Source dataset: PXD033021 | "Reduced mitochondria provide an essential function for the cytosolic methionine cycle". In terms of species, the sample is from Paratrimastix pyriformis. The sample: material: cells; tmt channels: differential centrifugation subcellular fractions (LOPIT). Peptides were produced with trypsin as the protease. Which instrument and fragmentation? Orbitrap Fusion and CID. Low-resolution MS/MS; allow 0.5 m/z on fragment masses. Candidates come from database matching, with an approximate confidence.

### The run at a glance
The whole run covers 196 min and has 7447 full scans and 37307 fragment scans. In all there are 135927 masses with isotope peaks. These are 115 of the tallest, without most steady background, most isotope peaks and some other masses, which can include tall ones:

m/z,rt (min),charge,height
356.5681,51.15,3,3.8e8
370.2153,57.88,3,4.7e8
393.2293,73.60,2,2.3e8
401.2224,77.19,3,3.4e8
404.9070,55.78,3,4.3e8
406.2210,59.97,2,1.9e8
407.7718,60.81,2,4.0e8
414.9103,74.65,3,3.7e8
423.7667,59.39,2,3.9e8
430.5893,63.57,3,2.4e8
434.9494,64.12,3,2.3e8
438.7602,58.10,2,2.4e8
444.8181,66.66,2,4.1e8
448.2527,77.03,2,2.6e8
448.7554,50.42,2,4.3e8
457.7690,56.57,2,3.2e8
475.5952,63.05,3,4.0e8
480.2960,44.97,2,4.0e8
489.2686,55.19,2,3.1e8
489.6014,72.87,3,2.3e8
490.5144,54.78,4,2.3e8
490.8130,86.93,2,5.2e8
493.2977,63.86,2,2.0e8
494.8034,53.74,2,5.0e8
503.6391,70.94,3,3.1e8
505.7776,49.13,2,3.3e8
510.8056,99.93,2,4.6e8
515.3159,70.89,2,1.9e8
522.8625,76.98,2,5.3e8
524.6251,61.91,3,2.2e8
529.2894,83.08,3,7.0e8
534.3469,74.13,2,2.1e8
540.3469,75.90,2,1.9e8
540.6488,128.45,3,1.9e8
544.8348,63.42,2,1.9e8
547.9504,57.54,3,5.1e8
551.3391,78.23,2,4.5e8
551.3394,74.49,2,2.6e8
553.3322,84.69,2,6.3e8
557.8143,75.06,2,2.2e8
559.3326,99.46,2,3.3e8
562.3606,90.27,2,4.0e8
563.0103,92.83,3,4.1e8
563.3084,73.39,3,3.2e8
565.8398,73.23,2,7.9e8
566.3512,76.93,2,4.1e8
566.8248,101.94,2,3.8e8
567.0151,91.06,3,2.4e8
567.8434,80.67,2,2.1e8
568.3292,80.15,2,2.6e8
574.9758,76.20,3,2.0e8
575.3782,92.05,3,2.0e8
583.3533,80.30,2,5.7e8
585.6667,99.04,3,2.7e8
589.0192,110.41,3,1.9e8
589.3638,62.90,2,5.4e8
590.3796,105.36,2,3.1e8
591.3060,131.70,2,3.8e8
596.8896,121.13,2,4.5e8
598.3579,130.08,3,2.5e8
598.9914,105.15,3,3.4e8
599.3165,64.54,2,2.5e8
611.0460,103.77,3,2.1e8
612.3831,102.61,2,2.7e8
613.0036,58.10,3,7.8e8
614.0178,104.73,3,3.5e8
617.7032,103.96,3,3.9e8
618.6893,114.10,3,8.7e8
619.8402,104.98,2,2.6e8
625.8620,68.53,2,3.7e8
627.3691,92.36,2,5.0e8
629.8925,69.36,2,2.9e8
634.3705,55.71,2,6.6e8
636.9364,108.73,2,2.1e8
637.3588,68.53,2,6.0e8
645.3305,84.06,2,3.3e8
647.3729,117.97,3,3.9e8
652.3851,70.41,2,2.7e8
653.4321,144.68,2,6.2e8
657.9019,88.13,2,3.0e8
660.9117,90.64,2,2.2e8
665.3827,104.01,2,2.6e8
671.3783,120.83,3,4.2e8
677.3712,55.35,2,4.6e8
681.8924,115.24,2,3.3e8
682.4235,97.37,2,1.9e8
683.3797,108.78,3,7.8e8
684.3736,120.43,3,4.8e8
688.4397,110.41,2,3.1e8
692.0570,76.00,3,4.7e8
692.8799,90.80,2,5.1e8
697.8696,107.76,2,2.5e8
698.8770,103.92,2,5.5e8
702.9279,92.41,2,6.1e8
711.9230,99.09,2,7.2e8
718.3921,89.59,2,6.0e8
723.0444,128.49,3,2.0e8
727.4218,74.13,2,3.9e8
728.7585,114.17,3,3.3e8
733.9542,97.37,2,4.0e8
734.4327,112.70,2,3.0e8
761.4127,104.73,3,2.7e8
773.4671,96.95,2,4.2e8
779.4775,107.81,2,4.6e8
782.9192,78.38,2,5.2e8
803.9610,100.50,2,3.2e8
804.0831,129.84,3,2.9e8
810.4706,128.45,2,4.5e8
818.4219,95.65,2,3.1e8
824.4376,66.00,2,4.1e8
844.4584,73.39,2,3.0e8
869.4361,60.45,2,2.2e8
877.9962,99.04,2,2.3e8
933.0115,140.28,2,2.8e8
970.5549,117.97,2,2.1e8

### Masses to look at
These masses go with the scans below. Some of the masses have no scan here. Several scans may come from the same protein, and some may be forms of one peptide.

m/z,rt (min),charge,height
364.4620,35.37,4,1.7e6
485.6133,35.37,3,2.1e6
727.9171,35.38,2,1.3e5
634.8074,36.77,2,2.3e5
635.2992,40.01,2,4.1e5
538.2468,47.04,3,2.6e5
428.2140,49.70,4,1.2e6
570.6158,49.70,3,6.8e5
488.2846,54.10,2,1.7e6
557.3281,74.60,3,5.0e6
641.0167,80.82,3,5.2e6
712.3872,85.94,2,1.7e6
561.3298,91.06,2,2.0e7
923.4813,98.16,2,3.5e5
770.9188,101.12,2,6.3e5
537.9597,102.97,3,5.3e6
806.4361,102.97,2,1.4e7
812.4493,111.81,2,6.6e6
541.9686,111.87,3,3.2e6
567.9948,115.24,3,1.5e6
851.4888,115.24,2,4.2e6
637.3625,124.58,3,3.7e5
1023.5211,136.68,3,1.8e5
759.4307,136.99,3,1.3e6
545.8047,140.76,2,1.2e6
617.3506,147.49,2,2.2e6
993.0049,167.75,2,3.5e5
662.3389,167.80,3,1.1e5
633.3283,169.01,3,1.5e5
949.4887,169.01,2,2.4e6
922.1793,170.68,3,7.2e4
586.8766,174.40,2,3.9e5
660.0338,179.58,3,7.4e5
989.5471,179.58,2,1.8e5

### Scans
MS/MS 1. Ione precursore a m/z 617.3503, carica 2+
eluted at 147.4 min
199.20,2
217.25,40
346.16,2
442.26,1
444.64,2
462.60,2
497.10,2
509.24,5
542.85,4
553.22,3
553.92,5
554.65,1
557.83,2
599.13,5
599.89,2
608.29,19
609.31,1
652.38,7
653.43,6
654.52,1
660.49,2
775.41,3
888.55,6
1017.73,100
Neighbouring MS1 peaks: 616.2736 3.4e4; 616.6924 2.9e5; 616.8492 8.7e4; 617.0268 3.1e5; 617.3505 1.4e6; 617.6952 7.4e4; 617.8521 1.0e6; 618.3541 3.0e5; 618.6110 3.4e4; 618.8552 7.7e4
What it could be: {"(tmt)-AVFLDLEPT": 0.99}
Interpreted peaks:
mz,ion
1017.73,b7
217.25,y2
608.29,p-H2O²⁺
888.55,b6
775.41,b5
346.16,y3
660.49,b4

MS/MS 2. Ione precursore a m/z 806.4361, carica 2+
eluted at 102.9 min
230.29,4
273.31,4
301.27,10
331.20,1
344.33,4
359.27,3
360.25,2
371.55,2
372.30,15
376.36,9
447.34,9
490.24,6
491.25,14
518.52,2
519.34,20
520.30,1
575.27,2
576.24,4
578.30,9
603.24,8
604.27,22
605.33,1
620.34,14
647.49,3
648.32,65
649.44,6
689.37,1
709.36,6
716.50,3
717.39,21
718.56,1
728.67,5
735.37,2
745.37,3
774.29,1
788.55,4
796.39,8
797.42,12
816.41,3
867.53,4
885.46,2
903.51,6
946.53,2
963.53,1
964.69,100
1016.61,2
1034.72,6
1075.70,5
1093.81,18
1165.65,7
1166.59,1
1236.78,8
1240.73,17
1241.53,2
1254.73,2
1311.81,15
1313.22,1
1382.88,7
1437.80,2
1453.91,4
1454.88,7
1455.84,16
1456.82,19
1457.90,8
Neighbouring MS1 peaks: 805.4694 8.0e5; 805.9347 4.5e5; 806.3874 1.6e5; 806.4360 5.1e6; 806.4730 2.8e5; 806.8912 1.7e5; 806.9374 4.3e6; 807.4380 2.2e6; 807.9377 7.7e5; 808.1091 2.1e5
What it could be: {"(tmt)-AAFEPASMMAK(tmt)": 0.99}
Interpreted peaks:
mz,ion
964.69,y7
648.32,b4
717.39,a5
519.34,b3
1093.81,y8
1240.73,y9
372.30,b2
1311.81,y10
620.34,a4
491.25,a3
797.42,p-H2O²⁺
301.27,b1
376.36,y1
578.30,y3
447.34,y2
796.39,y5
1236.78,b10
1165.65,b9
709.36,y4
1034.72,b8
649.44,b4 iso1
903.51,b7
1075.70,y8-H2O
788.55,a6
344.33,a2
273.31,a1
867.53,y6
745.37,b5
816.41,b6
359.27,y1-NH3
647.49,y10-H2O²⁺
1016.61,b8-H2O
946.53,y7-H2O
885.46,b7-H2O
1166.59,b9 iso1
520.30,b3 iso1

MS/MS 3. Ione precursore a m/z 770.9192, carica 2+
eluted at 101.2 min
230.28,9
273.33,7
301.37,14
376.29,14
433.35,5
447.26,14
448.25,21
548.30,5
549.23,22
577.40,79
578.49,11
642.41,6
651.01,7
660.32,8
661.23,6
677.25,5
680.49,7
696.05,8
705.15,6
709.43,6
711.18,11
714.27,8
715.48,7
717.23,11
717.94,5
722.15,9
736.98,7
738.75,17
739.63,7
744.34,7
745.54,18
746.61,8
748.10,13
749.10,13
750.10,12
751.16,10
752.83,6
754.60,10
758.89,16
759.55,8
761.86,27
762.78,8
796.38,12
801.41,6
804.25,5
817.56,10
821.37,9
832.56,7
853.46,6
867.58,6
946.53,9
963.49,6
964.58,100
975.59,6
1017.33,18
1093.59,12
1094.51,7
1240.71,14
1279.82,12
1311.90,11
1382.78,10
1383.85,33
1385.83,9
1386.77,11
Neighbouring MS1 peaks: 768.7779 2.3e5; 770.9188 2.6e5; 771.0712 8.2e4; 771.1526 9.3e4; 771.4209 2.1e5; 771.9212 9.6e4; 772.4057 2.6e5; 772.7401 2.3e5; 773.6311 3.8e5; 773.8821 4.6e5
Against scan 2, this peptide measures about 71.03 Da lighter. The peaks in common include scan 2's y1, y2, y4, y5, y6, y7, y8 and y9. Moved by the same mass: scan 2's b3 to 448.25 (b2 here), b4 to 577.40 (b3 here), b6 to 745.54 (b5 here), b7 to 832.56 (b6 here), b8 to 963.49 (b7 here).
What it could be: {"(tmt)-AFEPASMMAK(tmt)": 0.99}
Interpreted peaks:
mz,ion
964.58,y7
577.40,b3
761.86,p-H2O²⁺
549.23,a3
448.25,b2
745.54,b5
1240.71,y9
301.37,b1
376.29,y1
447.26,y2
1093.59,y8
796.38,y5
746.61,b5 iso1
832.56,b6
273.33,a1
963.49,b7
709.43,y4
867.58,y6

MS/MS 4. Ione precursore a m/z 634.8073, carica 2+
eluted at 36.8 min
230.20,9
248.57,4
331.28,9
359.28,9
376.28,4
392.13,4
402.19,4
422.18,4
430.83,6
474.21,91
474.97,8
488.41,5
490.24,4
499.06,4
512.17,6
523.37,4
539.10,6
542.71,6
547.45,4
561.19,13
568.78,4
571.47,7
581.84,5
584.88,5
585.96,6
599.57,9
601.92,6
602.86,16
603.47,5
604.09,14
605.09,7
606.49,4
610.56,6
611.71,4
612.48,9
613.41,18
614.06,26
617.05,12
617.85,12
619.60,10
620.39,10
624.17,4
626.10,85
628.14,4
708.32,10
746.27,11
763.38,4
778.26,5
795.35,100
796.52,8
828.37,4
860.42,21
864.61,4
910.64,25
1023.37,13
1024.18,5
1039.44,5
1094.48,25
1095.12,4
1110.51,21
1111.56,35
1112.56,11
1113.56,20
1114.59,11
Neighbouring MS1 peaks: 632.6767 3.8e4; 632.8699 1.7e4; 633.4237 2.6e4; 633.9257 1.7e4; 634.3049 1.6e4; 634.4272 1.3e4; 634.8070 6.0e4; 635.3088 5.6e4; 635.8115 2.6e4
What it could be: {"(tmt)-EDSANNYAR": 0.99}
Interpreted peaks:
mz,ion
795.35,y7
474.21,b2
626.10,p-H2O²⁺
1094.48,b8
860.42,b6
561.19,b3
1023.37,b7
746.27,b5
708.32,y6
331.28,a1
359.28,b1
796.52,y7 iso1
778.26,y7-NH3
1024.18,b7 iso1
392.13,y3-NH3
523.37,y4

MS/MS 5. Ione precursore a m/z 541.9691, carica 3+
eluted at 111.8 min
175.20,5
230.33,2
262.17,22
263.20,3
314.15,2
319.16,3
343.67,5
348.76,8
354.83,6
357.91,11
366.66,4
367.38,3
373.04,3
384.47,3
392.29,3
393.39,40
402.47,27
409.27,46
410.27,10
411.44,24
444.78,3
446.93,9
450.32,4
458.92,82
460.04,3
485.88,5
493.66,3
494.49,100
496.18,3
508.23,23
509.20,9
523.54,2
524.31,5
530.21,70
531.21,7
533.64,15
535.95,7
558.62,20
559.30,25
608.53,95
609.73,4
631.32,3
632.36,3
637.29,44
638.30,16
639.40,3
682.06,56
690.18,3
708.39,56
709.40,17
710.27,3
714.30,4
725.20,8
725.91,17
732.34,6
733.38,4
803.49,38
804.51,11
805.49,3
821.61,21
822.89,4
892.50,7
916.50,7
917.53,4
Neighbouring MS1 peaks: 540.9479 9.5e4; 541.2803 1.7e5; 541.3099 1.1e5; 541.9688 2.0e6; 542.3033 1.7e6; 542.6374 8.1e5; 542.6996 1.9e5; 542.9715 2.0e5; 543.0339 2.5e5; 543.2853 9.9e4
What it could be: {"(tmt)-ISNSTAIAEVFSR": 0.99}
Interpreted peaks:
mz,ion
494.49,b8²⁺
608.53,b10²⁺
458.92,b7²⁺
708.39,y6
682.06,b11²⁺
409.27,y3
637.29,y5
393.39,b6-H2O²⁺
803.49,b6
402.47,b6²⁺ or y7-H2O²⁺
559.30,b9²⁺
411.44,y7²⁺
508.23,y4
262.17,y2
821.61,y7
709.40,y6 iso1
638.30,y5 iso1
804.51,b6 iso1
410.27,y3 iso1
446.93,y8²⁺
509.20,y4 iso1
916.50,b7
892.50,y8
732.34,b5
354.83,y6²⁺
175.20,y1
733.38,b5 iso1
917.53,b7 iso1
631.32,b4
319.16,y5²⁺

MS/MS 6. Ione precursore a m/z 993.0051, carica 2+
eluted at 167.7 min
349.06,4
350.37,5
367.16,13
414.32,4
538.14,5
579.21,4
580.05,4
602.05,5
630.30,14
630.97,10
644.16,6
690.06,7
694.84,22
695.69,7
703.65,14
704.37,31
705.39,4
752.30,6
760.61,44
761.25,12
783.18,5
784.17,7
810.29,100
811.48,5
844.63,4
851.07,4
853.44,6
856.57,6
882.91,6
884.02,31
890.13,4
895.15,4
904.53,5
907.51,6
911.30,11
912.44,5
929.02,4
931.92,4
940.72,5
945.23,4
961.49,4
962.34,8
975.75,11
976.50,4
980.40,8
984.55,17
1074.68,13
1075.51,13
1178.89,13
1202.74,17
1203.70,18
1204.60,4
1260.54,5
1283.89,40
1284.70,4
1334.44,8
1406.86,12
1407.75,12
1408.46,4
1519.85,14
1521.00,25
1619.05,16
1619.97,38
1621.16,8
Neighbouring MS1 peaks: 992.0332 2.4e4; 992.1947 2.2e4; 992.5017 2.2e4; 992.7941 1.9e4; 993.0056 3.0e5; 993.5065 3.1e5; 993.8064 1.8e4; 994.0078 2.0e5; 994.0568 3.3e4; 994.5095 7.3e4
What it could be: {"(tmt)-LADNC(cam)TGLQGFLVFNS": 0.90}
Interpreted peaks:
mz,ion
1202.74,b9
1619.05,b13
1519.85,b12
367.16,y3
1074.68,b8
1407.75,b11 iso1
1406.86,b11
911.30,y8
350.37,y3-NH3
904.53,b6
912.44,y8 iso1
414.32,b2
961.49,b7

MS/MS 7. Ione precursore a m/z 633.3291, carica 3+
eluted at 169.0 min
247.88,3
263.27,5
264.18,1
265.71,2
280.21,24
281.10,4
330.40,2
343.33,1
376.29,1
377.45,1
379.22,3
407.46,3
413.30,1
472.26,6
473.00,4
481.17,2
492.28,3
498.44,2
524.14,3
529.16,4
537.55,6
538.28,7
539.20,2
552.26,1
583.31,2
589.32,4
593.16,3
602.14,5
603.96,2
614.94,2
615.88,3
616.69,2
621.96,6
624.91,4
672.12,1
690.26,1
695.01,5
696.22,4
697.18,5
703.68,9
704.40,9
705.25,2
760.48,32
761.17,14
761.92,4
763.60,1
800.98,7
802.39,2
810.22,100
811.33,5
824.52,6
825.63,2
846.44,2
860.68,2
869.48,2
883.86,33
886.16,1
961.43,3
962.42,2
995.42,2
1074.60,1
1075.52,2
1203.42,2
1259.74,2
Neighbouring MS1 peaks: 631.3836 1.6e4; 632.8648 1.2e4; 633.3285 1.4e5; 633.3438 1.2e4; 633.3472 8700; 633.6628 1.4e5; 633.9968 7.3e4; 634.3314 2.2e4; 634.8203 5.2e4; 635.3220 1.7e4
Relative to scan 6, the neutral mass is about 87.03 Da lighter. Recurring here: that scan's b7. Shifted by that mass: scan 6's y3 to 280.21 (y2 here), y8 to 824.52 (y7 here).
What it could be: {"(tmt)-LADNC(cam)TGLQGFLVFN": 0.90}
Interpreted peaks:
mz,ion
810.22,b13²⁺
883.86,b14²⁺
760.48,b12²⁺
280.21,y2
703.68,b11²⁺
800.98,b13-H2O²⁺
472.26,b7-H2O²⁺
824.52,y7
492.28,y4
379.22,y3
961.43,b7
481.17,b7²⁺
825.63,y7 iso1

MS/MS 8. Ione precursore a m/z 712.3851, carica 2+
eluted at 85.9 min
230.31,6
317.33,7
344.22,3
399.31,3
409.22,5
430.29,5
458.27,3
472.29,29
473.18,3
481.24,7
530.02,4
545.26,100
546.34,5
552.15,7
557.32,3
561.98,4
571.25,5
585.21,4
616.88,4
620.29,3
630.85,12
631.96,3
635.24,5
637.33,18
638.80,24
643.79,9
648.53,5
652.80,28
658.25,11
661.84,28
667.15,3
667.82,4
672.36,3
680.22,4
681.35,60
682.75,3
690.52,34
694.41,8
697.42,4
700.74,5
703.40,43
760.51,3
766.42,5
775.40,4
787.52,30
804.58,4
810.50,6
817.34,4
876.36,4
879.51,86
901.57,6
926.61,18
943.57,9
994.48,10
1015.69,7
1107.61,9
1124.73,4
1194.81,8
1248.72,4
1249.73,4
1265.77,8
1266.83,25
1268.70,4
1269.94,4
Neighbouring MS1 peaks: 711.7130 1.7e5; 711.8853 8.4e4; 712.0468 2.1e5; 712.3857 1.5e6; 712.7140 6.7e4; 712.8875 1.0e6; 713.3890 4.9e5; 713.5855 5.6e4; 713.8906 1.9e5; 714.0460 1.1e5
What it could be: {"(tmt)-SLDIERPTYT": 0.99}
Interpreted peaks:
mz,ion
545.26,b3
879.51,y7
703.40,p-H2O²⁺
787.52,b5
472.29,b6²⁺
652.80,b9²⁺
926.61,b6-NH3
637.33,y5
658.25,b4
994.48,y8
943.57,b6
1107.61,y9
481.24,y4
317.33,b1
430.29,b2
546.34,b3 iso1
766.42,y6
620.29,y5-NH3

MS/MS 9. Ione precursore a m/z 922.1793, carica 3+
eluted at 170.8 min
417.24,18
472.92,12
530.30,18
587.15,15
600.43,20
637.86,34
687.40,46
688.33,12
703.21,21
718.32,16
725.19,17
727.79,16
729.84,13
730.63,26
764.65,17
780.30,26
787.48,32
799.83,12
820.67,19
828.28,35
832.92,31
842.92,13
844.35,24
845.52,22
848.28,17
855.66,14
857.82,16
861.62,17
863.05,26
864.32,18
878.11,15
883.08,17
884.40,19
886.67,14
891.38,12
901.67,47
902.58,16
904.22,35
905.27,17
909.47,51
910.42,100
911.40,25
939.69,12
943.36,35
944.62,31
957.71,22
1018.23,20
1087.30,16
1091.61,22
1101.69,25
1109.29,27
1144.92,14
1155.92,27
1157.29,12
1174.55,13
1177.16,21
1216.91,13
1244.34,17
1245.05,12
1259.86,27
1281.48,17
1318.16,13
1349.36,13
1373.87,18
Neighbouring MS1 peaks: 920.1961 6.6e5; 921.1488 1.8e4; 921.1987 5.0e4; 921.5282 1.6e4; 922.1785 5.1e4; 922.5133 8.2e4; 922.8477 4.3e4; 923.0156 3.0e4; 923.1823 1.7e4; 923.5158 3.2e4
What it could be: {"(tmt)-GLQGFLVFNSVGGGTGSGLGSLLLER": 0.90}
Interpreted peaks:
mz,ion
687.40,y15²⁺
904.22,b17²⁺
787.48,y7
832.92,b15²⁺
944.62,b7
1109.29,b22-H2O²⁺
1259.86,y13
730.63,y6
1101.69,y11
957.71,y9
1091.61,b8
1018.23,b20²⁺
417.24,y3
530.30,y4
1373.87,y15 or b11-H2O
939.69,y9-H2O

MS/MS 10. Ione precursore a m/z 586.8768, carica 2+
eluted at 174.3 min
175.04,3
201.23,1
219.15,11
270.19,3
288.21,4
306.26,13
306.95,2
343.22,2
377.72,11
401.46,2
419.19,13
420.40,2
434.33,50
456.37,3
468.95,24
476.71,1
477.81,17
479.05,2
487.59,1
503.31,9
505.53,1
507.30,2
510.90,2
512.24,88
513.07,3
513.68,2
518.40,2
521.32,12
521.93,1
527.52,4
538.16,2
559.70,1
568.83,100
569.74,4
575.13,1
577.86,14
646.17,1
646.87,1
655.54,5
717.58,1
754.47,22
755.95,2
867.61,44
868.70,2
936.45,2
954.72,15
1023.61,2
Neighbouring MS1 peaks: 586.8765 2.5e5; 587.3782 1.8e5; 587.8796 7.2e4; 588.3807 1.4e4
What it could be: {"(tmt)-LIAQVISSL": 0.99}
Interpreted peaks:
mz,ion
867.61,b6
754.47,b5
954.72,b7
577.86,p-H2O²⁺
419.19,y4
306.26,y3
219.15,y2
655.54,b4
527.52,b3
288.21,y3-H2O
456.37,b2
868.70,b6 iso1

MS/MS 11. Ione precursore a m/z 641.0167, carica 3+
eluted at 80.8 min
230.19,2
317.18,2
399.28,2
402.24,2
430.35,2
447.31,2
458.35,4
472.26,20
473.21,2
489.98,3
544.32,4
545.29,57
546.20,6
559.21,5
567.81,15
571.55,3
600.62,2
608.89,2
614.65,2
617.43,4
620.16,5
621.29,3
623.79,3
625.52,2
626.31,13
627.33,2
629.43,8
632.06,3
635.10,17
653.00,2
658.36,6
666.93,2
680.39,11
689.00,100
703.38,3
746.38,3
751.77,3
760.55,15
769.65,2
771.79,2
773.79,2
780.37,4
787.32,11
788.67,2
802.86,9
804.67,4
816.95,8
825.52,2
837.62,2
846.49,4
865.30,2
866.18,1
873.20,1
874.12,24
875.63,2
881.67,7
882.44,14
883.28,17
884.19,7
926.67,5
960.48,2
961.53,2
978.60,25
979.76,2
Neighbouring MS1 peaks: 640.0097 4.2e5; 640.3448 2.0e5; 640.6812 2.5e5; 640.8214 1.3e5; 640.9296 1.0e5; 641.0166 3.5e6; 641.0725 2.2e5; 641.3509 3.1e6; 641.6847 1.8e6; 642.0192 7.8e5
Against scan 8, this peptide measures about 497.27 Da heavier. Recurring here: scan 8's b2, b3, b4, b5 and b6²⁺. Moved by the same mass: that scan's y4 to 978.60 (y8 here).
What it could be: {"(tmt)-SLDIERPTYTNLNR": 0.99}
Interpreted peaks:
mz,ion
689.00,y11²⁺
545.29,b3
978.60,y8
874.12,b13²⁺
472.26,b6²⁺
635.10,p-H2O³⁺
760.55,b11²⁺
567.81,y9²⁺
787.32,b5
802.86,y13²⁺
816.95,b12²⁺
546.20,b3 iso1
658.36,b4
780.37,y6
617.43,y5
703.38,b10²⁺
746.38,y12²⁺
489.98,y8²⁺
571.55,b8²⁺
979.76,y8 iso1
430.35,b2

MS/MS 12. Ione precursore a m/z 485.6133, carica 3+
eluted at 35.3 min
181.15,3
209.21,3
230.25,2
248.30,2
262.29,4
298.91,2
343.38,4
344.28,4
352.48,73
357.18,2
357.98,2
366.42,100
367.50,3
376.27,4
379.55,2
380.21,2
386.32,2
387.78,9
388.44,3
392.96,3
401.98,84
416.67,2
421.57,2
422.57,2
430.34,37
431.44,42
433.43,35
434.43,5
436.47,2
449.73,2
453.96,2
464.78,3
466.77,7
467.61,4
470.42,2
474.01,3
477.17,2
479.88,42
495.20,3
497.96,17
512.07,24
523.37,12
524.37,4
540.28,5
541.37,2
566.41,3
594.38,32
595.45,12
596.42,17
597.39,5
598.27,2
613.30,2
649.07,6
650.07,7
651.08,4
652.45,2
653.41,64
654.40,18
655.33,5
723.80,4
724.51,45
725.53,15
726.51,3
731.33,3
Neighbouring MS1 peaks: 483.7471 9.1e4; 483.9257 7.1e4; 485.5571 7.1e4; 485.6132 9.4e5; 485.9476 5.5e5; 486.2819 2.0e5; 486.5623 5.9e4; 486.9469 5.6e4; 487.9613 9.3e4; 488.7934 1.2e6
What it could be: {"(tmt)-VGHAHAGYGK(tmt)": 0.99}
Interpreted peaks:
mz,ion
366.42,b5²⁺
401.98,b6²⁺
653.41,y4
724.51,y5
431.44,y6²⁺
479.88,p-H2O³⁺
430.34,b7²⁺
433.43,y2
594.38,b4
512.07,b8²⁺
654.40,y4 iso1
596.42,y3
725.53,y5 iso1
523.37,b3
595.45,b4 iso1
466.77,y7²⁺
434.43,y2 iso1
540.28,b9²⁺
597.39,y3 iso1
524.37,b3 iso1
386.32,b2

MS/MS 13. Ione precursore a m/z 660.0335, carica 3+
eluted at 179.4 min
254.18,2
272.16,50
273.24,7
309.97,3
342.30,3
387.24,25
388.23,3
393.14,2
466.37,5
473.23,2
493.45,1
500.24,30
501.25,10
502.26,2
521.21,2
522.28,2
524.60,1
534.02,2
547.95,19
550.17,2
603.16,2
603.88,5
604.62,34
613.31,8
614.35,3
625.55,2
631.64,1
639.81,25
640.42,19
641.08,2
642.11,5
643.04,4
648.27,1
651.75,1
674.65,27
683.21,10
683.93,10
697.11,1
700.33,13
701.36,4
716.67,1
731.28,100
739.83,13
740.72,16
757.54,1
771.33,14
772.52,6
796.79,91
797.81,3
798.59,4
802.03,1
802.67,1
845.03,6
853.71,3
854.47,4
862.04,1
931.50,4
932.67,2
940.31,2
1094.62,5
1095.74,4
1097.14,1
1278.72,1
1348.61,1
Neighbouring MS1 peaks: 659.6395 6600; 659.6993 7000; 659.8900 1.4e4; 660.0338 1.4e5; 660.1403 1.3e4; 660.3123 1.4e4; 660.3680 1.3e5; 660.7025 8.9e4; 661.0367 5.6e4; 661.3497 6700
What it could be: {"(tmt)-YQPLAEYIASLLDPR": 0.99}
Interpreted peaks:
mz,ion
731.28,b4
796.79,b12²⁺
272.16,y2
604.62,b8²⁺
500.24,y4
674.65,b10-H2O²⁺
639.81,b9²⁺
387.24,y3
547.95,b7²⁺
771.33,y7
700.33,y6
739.83,b11²⁺
683.21,b10²⁺ or y6-NH3
501.25,y4 iso1
613.31,y5
845.03,b13-H2O²⁺
772.52,y7 iso1
1094.62,b7
701.36,y6 iso1
1095.74,b7 iso1
931.50,b6
388.23,y3 iso1
614.35,y5 iso1
521.21,b2
932.67,b6 iso1
393.14,b1
1278.72,b9

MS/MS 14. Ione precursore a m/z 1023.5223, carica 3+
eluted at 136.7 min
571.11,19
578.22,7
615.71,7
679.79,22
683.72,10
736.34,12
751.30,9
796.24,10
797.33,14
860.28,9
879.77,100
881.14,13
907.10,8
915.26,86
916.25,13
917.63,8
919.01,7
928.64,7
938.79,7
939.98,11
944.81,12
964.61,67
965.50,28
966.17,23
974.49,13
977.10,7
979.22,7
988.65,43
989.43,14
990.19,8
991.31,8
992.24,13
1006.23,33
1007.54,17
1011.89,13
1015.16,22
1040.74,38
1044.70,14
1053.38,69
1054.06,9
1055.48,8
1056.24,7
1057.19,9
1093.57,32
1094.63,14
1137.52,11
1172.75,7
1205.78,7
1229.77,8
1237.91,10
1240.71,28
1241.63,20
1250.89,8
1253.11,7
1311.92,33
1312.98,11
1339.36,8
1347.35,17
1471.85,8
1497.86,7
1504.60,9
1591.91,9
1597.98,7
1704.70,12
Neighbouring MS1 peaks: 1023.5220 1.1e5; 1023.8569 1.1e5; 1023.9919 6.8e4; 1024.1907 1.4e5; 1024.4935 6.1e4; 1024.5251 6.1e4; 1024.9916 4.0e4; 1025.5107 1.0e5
Relative to scan 2, the neutral mass is about 1456.69 Da heavier. The peaks in common include that scan's y3, y7, y8 and y9.
What it could be: {"(tmt)-AYHEQ(deam)LSVAEITNAAFEPASMMAK(tmt)": 0.75}
Interpreted peaks:
mz,ion
879.77,b14²⁺
915.26,b15²⁺
1053.38,b17²⁺
964.61,y7
988.65,b16²⁺
1311.92,b22²⁺ or y10
1093.57,y8
1240.71,y9
965.50,y7 iso1
679.79,b10²⁺
1241.63,y9 iso1
1347.35,b23²⁺
1094.63,y8 iso1
736.34,b11²⁺
1137.52,b19²⁺
1229.77,b9
1471.85,b11
615.71,b9²⁺
578.22,y3
1597.98,y13

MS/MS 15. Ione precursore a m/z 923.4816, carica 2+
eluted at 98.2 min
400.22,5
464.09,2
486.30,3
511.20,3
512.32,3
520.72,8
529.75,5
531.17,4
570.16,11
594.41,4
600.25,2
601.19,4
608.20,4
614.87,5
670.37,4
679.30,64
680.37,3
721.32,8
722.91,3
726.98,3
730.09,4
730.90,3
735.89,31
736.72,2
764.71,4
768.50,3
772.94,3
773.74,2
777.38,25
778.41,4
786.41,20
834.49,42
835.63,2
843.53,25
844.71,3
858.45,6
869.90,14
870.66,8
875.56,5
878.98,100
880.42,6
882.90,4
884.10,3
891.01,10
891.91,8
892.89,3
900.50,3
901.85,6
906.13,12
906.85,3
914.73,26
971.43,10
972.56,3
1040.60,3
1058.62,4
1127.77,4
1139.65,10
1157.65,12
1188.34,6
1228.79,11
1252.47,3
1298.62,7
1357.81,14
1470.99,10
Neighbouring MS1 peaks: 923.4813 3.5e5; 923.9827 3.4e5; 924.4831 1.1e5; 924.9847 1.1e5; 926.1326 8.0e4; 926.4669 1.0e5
What it could be: {"(tmt)-AYHEQLSVAEITNAA": 0.99}
Interpreted peaks:
mz,ion
878.98,b14²⁺
679.30,b10²⁺
834.49,b13-H2O²⁺
735.89,b11²⁺
914.73,p-H2O²⁺
843.53,b13²⁺
786.41,b12²⁺
1357.81,b10
1157.65,b8
1228.79,b9
1470.99,b11
971.43,b6
1139.65,b8-H2O
875.56,y9
1058.62,b7
972.56,b6 iso1
1040.60,b7-H2O

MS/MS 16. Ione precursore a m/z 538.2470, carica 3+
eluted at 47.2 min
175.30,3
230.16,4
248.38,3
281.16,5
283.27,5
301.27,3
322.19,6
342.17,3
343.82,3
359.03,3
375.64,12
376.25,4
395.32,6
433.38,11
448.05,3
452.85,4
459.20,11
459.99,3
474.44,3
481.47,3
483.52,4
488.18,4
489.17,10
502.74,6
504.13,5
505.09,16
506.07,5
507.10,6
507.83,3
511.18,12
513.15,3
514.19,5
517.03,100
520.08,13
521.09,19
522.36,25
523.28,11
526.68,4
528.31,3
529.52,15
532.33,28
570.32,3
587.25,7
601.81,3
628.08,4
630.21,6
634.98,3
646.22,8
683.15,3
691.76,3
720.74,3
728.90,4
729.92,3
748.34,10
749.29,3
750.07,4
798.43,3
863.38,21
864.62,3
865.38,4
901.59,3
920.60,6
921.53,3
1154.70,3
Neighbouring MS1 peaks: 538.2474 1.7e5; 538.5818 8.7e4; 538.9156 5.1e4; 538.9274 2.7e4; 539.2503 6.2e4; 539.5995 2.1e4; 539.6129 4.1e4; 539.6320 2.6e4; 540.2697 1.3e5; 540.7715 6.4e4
What it could be: {"(tmt)-YEPEDYQHM(ox)R": 0.99}
Interpreted peaks:
mz,ion
532.33,p-H2O³⁺
522.36,b2
863.38,b5
375.64,y5²⁺
523.28,b2 iso1
459.20,y3
433.38,y6²⁺
489.17,y7-NH3²⁺ or y7-H2O²⁺
748.34,b4
587.25,y4
322.19,y2
865.38,y6
749.29,b4 iso1

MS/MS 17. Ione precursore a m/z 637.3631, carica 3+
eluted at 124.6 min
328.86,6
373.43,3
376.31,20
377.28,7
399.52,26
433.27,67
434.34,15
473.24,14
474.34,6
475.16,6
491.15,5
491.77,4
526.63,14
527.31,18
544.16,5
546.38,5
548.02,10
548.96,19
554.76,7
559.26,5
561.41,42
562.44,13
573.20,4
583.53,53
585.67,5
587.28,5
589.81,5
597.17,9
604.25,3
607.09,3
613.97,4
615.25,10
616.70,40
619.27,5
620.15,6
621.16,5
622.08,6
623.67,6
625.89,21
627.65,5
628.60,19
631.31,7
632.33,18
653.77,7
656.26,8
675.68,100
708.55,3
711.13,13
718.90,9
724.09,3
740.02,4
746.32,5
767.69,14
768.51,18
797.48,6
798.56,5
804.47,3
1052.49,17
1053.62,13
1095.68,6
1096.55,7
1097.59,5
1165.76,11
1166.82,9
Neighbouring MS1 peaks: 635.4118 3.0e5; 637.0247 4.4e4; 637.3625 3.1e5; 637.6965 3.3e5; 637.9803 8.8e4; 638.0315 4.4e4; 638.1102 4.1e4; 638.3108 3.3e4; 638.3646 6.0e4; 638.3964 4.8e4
What it could be: {"(ac)-MQPRPDTLALLAQGK(tmt)": 0.99}
Interpreted peaks:
mz,ion
675.68,b12²⁺
433.27,y2
583.53,b10²⁺
561.41,y3
376.31,y1
632.33,y4
1052.49,b9
434.34,y2 iso1
526.63,b9²⁺
1053.62,b9 iso1
562.44,y3 iso1
1165.76,b10
1166.82,b10 iso1
377.28,y1 iso1

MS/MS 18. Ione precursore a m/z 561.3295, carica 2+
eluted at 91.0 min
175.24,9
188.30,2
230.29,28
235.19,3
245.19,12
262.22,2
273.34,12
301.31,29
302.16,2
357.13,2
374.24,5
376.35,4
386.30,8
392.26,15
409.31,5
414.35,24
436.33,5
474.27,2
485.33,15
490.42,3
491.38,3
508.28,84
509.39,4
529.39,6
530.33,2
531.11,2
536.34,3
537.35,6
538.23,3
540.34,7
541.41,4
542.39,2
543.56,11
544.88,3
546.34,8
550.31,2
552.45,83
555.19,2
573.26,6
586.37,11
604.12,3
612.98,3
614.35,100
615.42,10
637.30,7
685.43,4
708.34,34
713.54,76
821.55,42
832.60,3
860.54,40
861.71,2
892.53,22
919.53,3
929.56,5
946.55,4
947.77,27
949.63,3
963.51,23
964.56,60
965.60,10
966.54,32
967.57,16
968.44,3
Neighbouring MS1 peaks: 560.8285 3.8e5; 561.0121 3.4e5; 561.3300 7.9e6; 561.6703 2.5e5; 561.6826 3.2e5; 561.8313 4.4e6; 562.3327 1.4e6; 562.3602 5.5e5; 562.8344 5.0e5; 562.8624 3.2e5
Against scan 5, this peptide measures about 502.24 Da lighter. The peaks in common include scan 5's y1, y2, y3, y4, y5, y6 and y7. Shifted by that mass: scan 5's b6 to 301.31 (b1 here), b7 to 414.35 (b2 here).
What it could be: {"(tmt)-AIAEVFSR": 0.99}
Interpreted peaks:
mz,ion
614.35,b4
508.28,y4
552.45,p-H2O²⁺
713.54,b5
821.55,y7
860.54,b6
708.34,y6
301.31,b1
947.77,b7
414.35,b2
485.33,b3
392.26,y3-NH3
273.34,a1
245.19,y2-NH3
586.37,a4
615.42,b4 iso1
175.24,y1
386.30,a2
637.30,y5
409.31,y3
929.56,b7-H2O
509.39,y4 iso1
832.60,a6
491.38,y4-NH3
490.42,y4-H2O
262.22,y2
861.71,b6 iso1

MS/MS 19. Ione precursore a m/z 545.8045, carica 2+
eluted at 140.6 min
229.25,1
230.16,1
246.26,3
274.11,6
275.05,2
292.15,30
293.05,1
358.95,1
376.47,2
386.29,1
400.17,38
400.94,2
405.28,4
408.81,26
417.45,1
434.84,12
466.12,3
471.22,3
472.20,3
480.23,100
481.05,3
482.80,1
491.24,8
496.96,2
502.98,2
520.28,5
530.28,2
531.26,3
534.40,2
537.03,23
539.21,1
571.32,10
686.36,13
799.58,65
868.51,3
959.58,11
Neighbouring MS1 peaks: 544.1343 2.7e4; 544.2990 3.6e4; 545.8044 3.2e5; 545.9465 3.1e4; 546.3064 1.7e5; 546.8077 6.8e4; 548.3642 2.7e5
What it could be: {"(tmt)-EIVDLC(cam)L": 0.99}
Interpreted peaks:
mz,ion
799.58,b5
292.15,y2
537.03,p-H2O²⁺
686.36,b4
959.58,b6
571.32,b3
274.11,y2-H2O
520.28,y4
405.28,y3

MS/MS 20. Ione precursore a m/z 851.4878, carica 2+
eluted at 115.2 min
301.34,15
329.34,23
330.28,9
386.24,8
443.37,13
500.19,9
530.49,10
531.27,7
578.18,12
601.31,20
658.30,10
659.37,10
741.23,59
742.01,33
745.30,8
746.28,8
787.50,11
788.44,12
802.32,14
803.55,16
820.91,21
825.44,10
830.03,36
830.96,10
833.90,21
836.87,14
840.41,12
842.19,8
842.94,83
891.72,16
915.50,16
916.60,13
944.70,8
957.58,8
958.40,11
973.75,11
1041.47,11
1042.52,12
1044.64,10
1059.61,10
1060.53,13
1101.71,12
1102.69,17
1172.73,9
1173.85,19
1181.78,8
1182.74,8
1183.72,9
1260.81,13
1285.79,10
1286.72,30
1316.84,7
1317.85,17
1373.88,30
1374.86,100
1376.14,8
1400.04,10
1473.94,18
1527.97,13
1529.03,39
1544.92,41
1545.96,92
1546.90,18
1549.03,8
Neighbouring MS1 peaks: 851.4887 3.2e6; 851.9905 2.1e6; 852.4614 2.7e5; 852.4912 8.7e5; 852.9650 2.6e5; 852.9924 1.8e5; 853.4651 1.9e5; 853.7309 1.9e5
Against scan 9, the neutral mass is about 1062.56 Da lighter. Shared peaks include scan 9's y4, y7, y9 and y11.
What it could be: {"(tmt)-VGGGTGSGLGSLLLER": 0.99}
Interpreted peaks:
mz,ion
842.94,p-H2O²⁺
1373.88,y15
329.34,b1
601.31,b5
915.50,b9
301.34,a1
802.32,b8
443.37,b3
1527.97,b15
1101.71,y11
1041.47,b11-H2O
787.50,y7
1285.79,b13
1044.64,y10
658.30,b6
530.49,y4
1059.61,b11
1172.73,b12
500.19,b4
386.24,b2
745.30,b7
957.58,y9
1316.84,y14

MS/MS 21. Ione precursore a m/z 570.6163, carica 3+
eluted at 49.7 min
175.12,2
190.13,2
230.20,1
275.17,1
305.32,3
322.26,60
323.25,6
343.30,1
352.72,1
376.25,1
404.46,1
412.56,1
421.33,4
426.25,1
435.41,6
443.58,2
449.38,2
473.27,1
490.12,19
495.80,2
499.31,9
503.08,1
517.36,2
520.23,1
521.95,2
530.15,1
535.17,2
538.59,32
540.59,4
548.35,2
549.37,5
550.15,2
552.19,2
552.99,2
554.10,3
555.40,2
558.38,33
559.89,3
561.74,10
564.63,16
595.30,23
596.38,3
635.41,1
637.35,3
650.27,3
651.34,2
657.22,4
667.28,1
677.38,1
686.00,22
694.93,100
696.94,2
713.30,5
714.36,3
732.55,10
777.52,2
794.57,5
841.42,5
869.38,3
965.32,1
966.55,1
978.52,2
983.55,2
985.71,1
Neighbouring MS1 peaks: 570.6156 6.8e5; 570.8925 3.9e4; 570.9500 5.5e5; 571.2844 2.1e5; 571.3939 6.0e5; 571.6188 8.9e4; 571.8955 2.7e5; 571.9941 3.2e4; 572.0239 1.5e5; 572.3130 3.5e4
What it could be: {"(tmt)-LHDHHQFEDFR": 0.99}
Interpreted peaks:
mz,ion
694.93,b9²⁺
322.26,y2
558.38,y8²⁺
595.30,b3
686.00,b9-H2O²⁺
490.12,y7²⁺ or b6-H2O²⁺
732.55,b4
499.31,b6²⁺
435.41,b5²⁺
713.30,y5
841.42,y6
421.33,y6²⁺
596.38,b3 iso1
869.38,b5
637.35,b8²⁺
175.12,y1

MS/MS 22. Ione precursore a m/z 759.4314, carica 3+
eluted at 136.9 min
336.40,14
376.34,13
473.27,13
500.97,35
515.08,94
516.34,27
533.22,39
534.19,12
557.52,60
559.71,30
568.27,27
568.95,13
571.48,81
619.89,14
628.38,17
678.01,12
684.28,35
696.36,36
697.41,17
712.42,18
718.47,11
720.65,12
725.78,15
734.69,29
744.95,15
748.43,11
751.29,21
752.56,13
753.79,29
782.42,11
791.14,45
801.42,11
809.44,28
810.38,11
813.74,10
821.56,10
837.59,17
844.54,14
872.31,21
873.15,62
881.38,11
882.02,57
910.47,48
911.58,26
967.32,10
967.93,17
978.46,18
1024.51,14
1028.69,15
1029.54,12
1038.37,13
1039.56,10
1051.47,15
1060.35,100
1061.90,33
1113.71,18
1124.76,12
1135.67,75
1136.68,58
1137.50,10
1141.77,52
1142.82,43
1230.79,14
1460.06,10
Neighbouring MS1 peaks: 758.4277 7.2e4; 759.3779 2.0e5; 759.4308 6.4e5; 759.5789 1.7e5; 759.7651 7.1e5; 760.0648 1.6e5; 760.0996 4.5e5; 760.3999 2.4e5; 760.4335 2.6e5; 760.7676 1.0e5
What it could be: {"(tmt)-LGDRFPLIPQTLYPNFR": 0.99}
Interpreted peaks:
mz,ion
515.08,b7²⁺ or b3
571.48,b8²⁺
1135.67,y9
1136.68,y9 iso1
1141.77,b8
910.47,y7
791.14,b12²⁺
1142.82,b8 iso1
533.22,y4
696.36,y5
684.28,b10²⁺
753.79,p-H2O³⁺
734.69,b11²⁺
809.44,y6
568.27,y9²⁺
516.34,y4-NH3
911.58,y7 iso1
978.46,b15²⁺
697.41,y5 iso1
967.93,y16²⁺
1028.69,b7
1051.47,b16²⁺
336.40,b4²⁺
619.89,b9²⁺
1038.37,y8
1029.54,b7 iso1
534.19,y4 iso1
801.42,b5-NH3
810.38,y6 iso1
881.38,y14²⁺
1039.56,y8 iso1

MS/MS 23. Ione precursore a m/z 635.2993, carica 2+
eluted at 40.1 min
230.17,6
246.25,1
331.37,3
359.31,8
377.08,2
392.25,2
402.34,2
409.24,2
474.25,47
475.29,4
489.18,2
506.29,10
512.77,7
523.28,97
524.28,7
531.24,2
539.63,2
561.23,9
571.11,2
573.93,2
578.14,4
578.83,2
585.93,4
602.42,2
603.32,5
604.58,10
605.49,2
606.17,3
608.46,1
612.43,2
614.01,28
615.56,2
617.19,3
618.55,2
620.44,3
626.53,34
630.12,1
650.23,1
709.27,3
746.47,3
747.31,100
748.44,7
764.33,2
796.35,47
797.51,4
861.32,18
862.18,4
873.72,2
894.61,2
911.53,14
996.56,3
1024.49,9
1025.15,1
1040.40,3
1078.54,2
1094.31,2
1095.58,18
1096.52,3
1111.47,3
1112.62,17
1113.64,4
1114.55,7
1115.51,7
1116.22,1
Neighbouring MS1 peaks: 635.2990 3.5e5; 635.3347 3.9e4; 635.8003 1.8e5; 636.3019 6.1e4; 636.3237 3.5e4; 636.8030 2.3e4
Compared with scan 4, the neutral mass is about 0.98 Da heavier. The peaks in common include that scan's b1, b2, b3 and y4.
What it could be: {"(tmt)-EDSAN(deam)NYAR": 0.95}
Interpreted peaks:
mz,ion
747.31,b5
523.28,y4
796.35,y7
474.25,b2
626.53,p-H2O²⁺
861.32,b6
1095.58,b8
911.53,y8
506.29,y4-NH3
1024.49,b7
561.23,b3
359.31,b1
524.28,y4 iso1
748.44,b5 iso1
797.51,y7 iso1
862.18,b6 iso1
475.29,b2 iso1
1096.52,b8 iso1
996.56,a7
331.37,a1
709.27,y6
409.24,y3

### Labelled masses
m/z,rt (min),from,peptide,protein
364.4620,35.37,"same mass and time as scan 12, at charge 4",(tmt)-VGHAHAGYGK(tmt),Synapsin IIb (A0ABQ8UXV6)
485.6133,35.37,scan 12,(tmt)-VGHAHAGYGK(tmt),Synapsin IIb (A0ABQ8UXV6)
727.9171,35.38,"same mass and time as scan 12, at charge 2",(tmt)-VGHAHAGYGK(tmt),Synapsin IIb (A0ABQ8UXV6)
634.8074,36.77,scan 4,(tmt)-EDSANNYAR,Tubulin alpha chain (A0ABQ8UMB2)
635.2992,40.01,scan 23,(tmt)-EDSAN(deam)NYAR,Tubulin alpha chain (A0ABQ8UMB2)
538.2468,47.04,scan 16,(tmt)-YEPEDYQHM(ox)R,Synapsin IIb (A0ABQ8UXV6)
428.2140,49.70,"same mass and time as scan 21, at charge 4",(tmt)-LHDHHQFEDFR,Synapsin IIb (A0ABQ8UXV6)
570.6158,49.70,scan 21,(tmt)-LHDHHQFEDFR,Synapsin IIb (A0ABQ8UXV6)
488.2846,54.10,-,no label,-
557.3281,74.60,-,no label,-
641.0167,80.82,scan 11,(tmt)-SLDIERPTYTNLNR,Tubulin alpha chain (A0ABQ8UMB2)
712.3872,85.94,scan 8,(tmt)-SLDIERPTYT,Tubulin alpha chain (A0ABQ8UMB2)
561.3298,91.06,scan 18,(tmt)-AIAEVFSR,Tubulin alpha chain (A0ABQ8UMB2)
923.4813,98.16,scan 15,(tmt)-AYHEQLSVAEITNAA,Tubulin alpha chain (A0ABQ8UMB2)
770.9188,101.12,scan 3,(tmt)-AFEPASMMAK(tmt),Tubulin alpha chain (A0ABQ8UMB2)
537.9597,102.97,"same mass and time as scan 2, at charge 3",(tmt)-AAFEPASMMAK(tmt),Tubulin alpha chain (A0ABQ8UMB2)
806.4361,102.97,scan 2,(tmt)-AAFEPASMMAK(tmt),Tubulin alpha chain (A0ABQ8UMB2)
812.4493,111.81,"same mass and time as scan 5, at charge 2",(tmt)-ISNSTAIAEVFSR,Tubulin alpha chain (A0ABQ8UMB2)
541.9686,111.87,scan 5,(tmt)-ISNSTAIAEVFSR,Tubulin alpha chain (A0ABQ8UMB2)
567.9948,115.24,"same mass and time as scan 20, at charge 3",(tmt)-VGGGTGSGLGSLLLER,Tubulin alpha chain (A0ABQ8UMB2)
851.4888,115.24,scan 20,(tmt)-VGGGTGSGLGSLLLER,Tubulin alpha chain (A0ABQ8UMB2)
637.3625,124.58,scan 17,(ac)-MQPRPDTLALLAQGK(tmt),Ran-binding protein 17 (A0ABQ8UNV5)
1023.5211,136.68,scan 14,(tmt)-AYHEQ(deam)LSVAEITNAAFEPASMMAK(tmt) (uncertain),"Tubulin alpha chain (A0ABQ8UMB2), if the peptide is right"
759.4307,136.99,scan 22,(tmt)-LGDRFPLIPQTLYPNFR,Synapsin IIb (A0ABQ8UXV6)
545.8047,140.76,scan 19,(tmt)-EIVDLC(cam)L,Tubulin alpha chain (A0ABQ8UMB2)
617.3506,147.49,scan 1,(tmt)-AVFLDLEPT,Tubulin alpha chain (A0ABQ8UMB2)
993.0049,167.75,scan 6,(tmt)-LADNC(cam)TGLQGFLVFNS,Tubulin alpha chain (A0ABQ8UMB2)
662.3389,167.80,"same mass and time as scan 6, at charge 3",(tmt)-LADNC(cam)TGLQGFLVFNS,Tubulin alpha chain (A0ABQ8UMB2)
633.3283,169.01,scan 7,(tmt)-LADNC(cam)TGLQGFLVFN,Tubulin alpha chain (A0ABQ8UMB2)
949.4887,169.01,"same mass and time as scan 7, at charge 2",(tmt)-LADNC(cam)TGLQGFLVFN,Tubulin alpha chain (A0ABQ8UMB2)
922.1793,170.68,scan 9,(tmt)-GLQGFLVFNSVGGGTGSGLGSLLLER,Tubulin alpha chain (A0ABQ8UMB2)
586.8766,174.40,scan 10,(tmt)-LIAQVISSL,Tubulin alpha chain (A0ABQ8UMB2)
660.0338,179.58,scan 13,(tmt)-YQPLAEYIASLLDPR,Ran-binding protein 17 (A0ABQ8UNV5)
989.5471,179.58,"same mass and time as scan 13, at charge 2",(tmt)-YQPLAEYIASLLDPR,Ran-binding protein 17 (A0ABQ8UNV5)

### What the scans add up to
- Scans 1, 2, 3, 4, 5, 6, 7, 8, 9, 10, 11, 15, 18, 19, 20 and 23: 15 peptides of Tubulin alpha chain (PAPYR_3322, A0ABQ8UMB2). These scans cover residues 65-73, 97-105, 113-119, 125-156, 216-238, 281-304 and 378-390 of its 458 residues. Scan 14 may belong here too.
- Scans 12, 16, 21 and 22: 4 peptides of Synapsin IIb (PAPYR_168, A0ABQ8UXV6). These scans cover residues 132-148, 162-171, 174-184 and 289-298 of its 364 residues.
- Scans 13 and 17: 2 peptides of Ran-binding protein 17 (PAPYR_3866, A0ABQ8UNV5). These scans cover residues 1-15 and 481-495 of its 521 residues.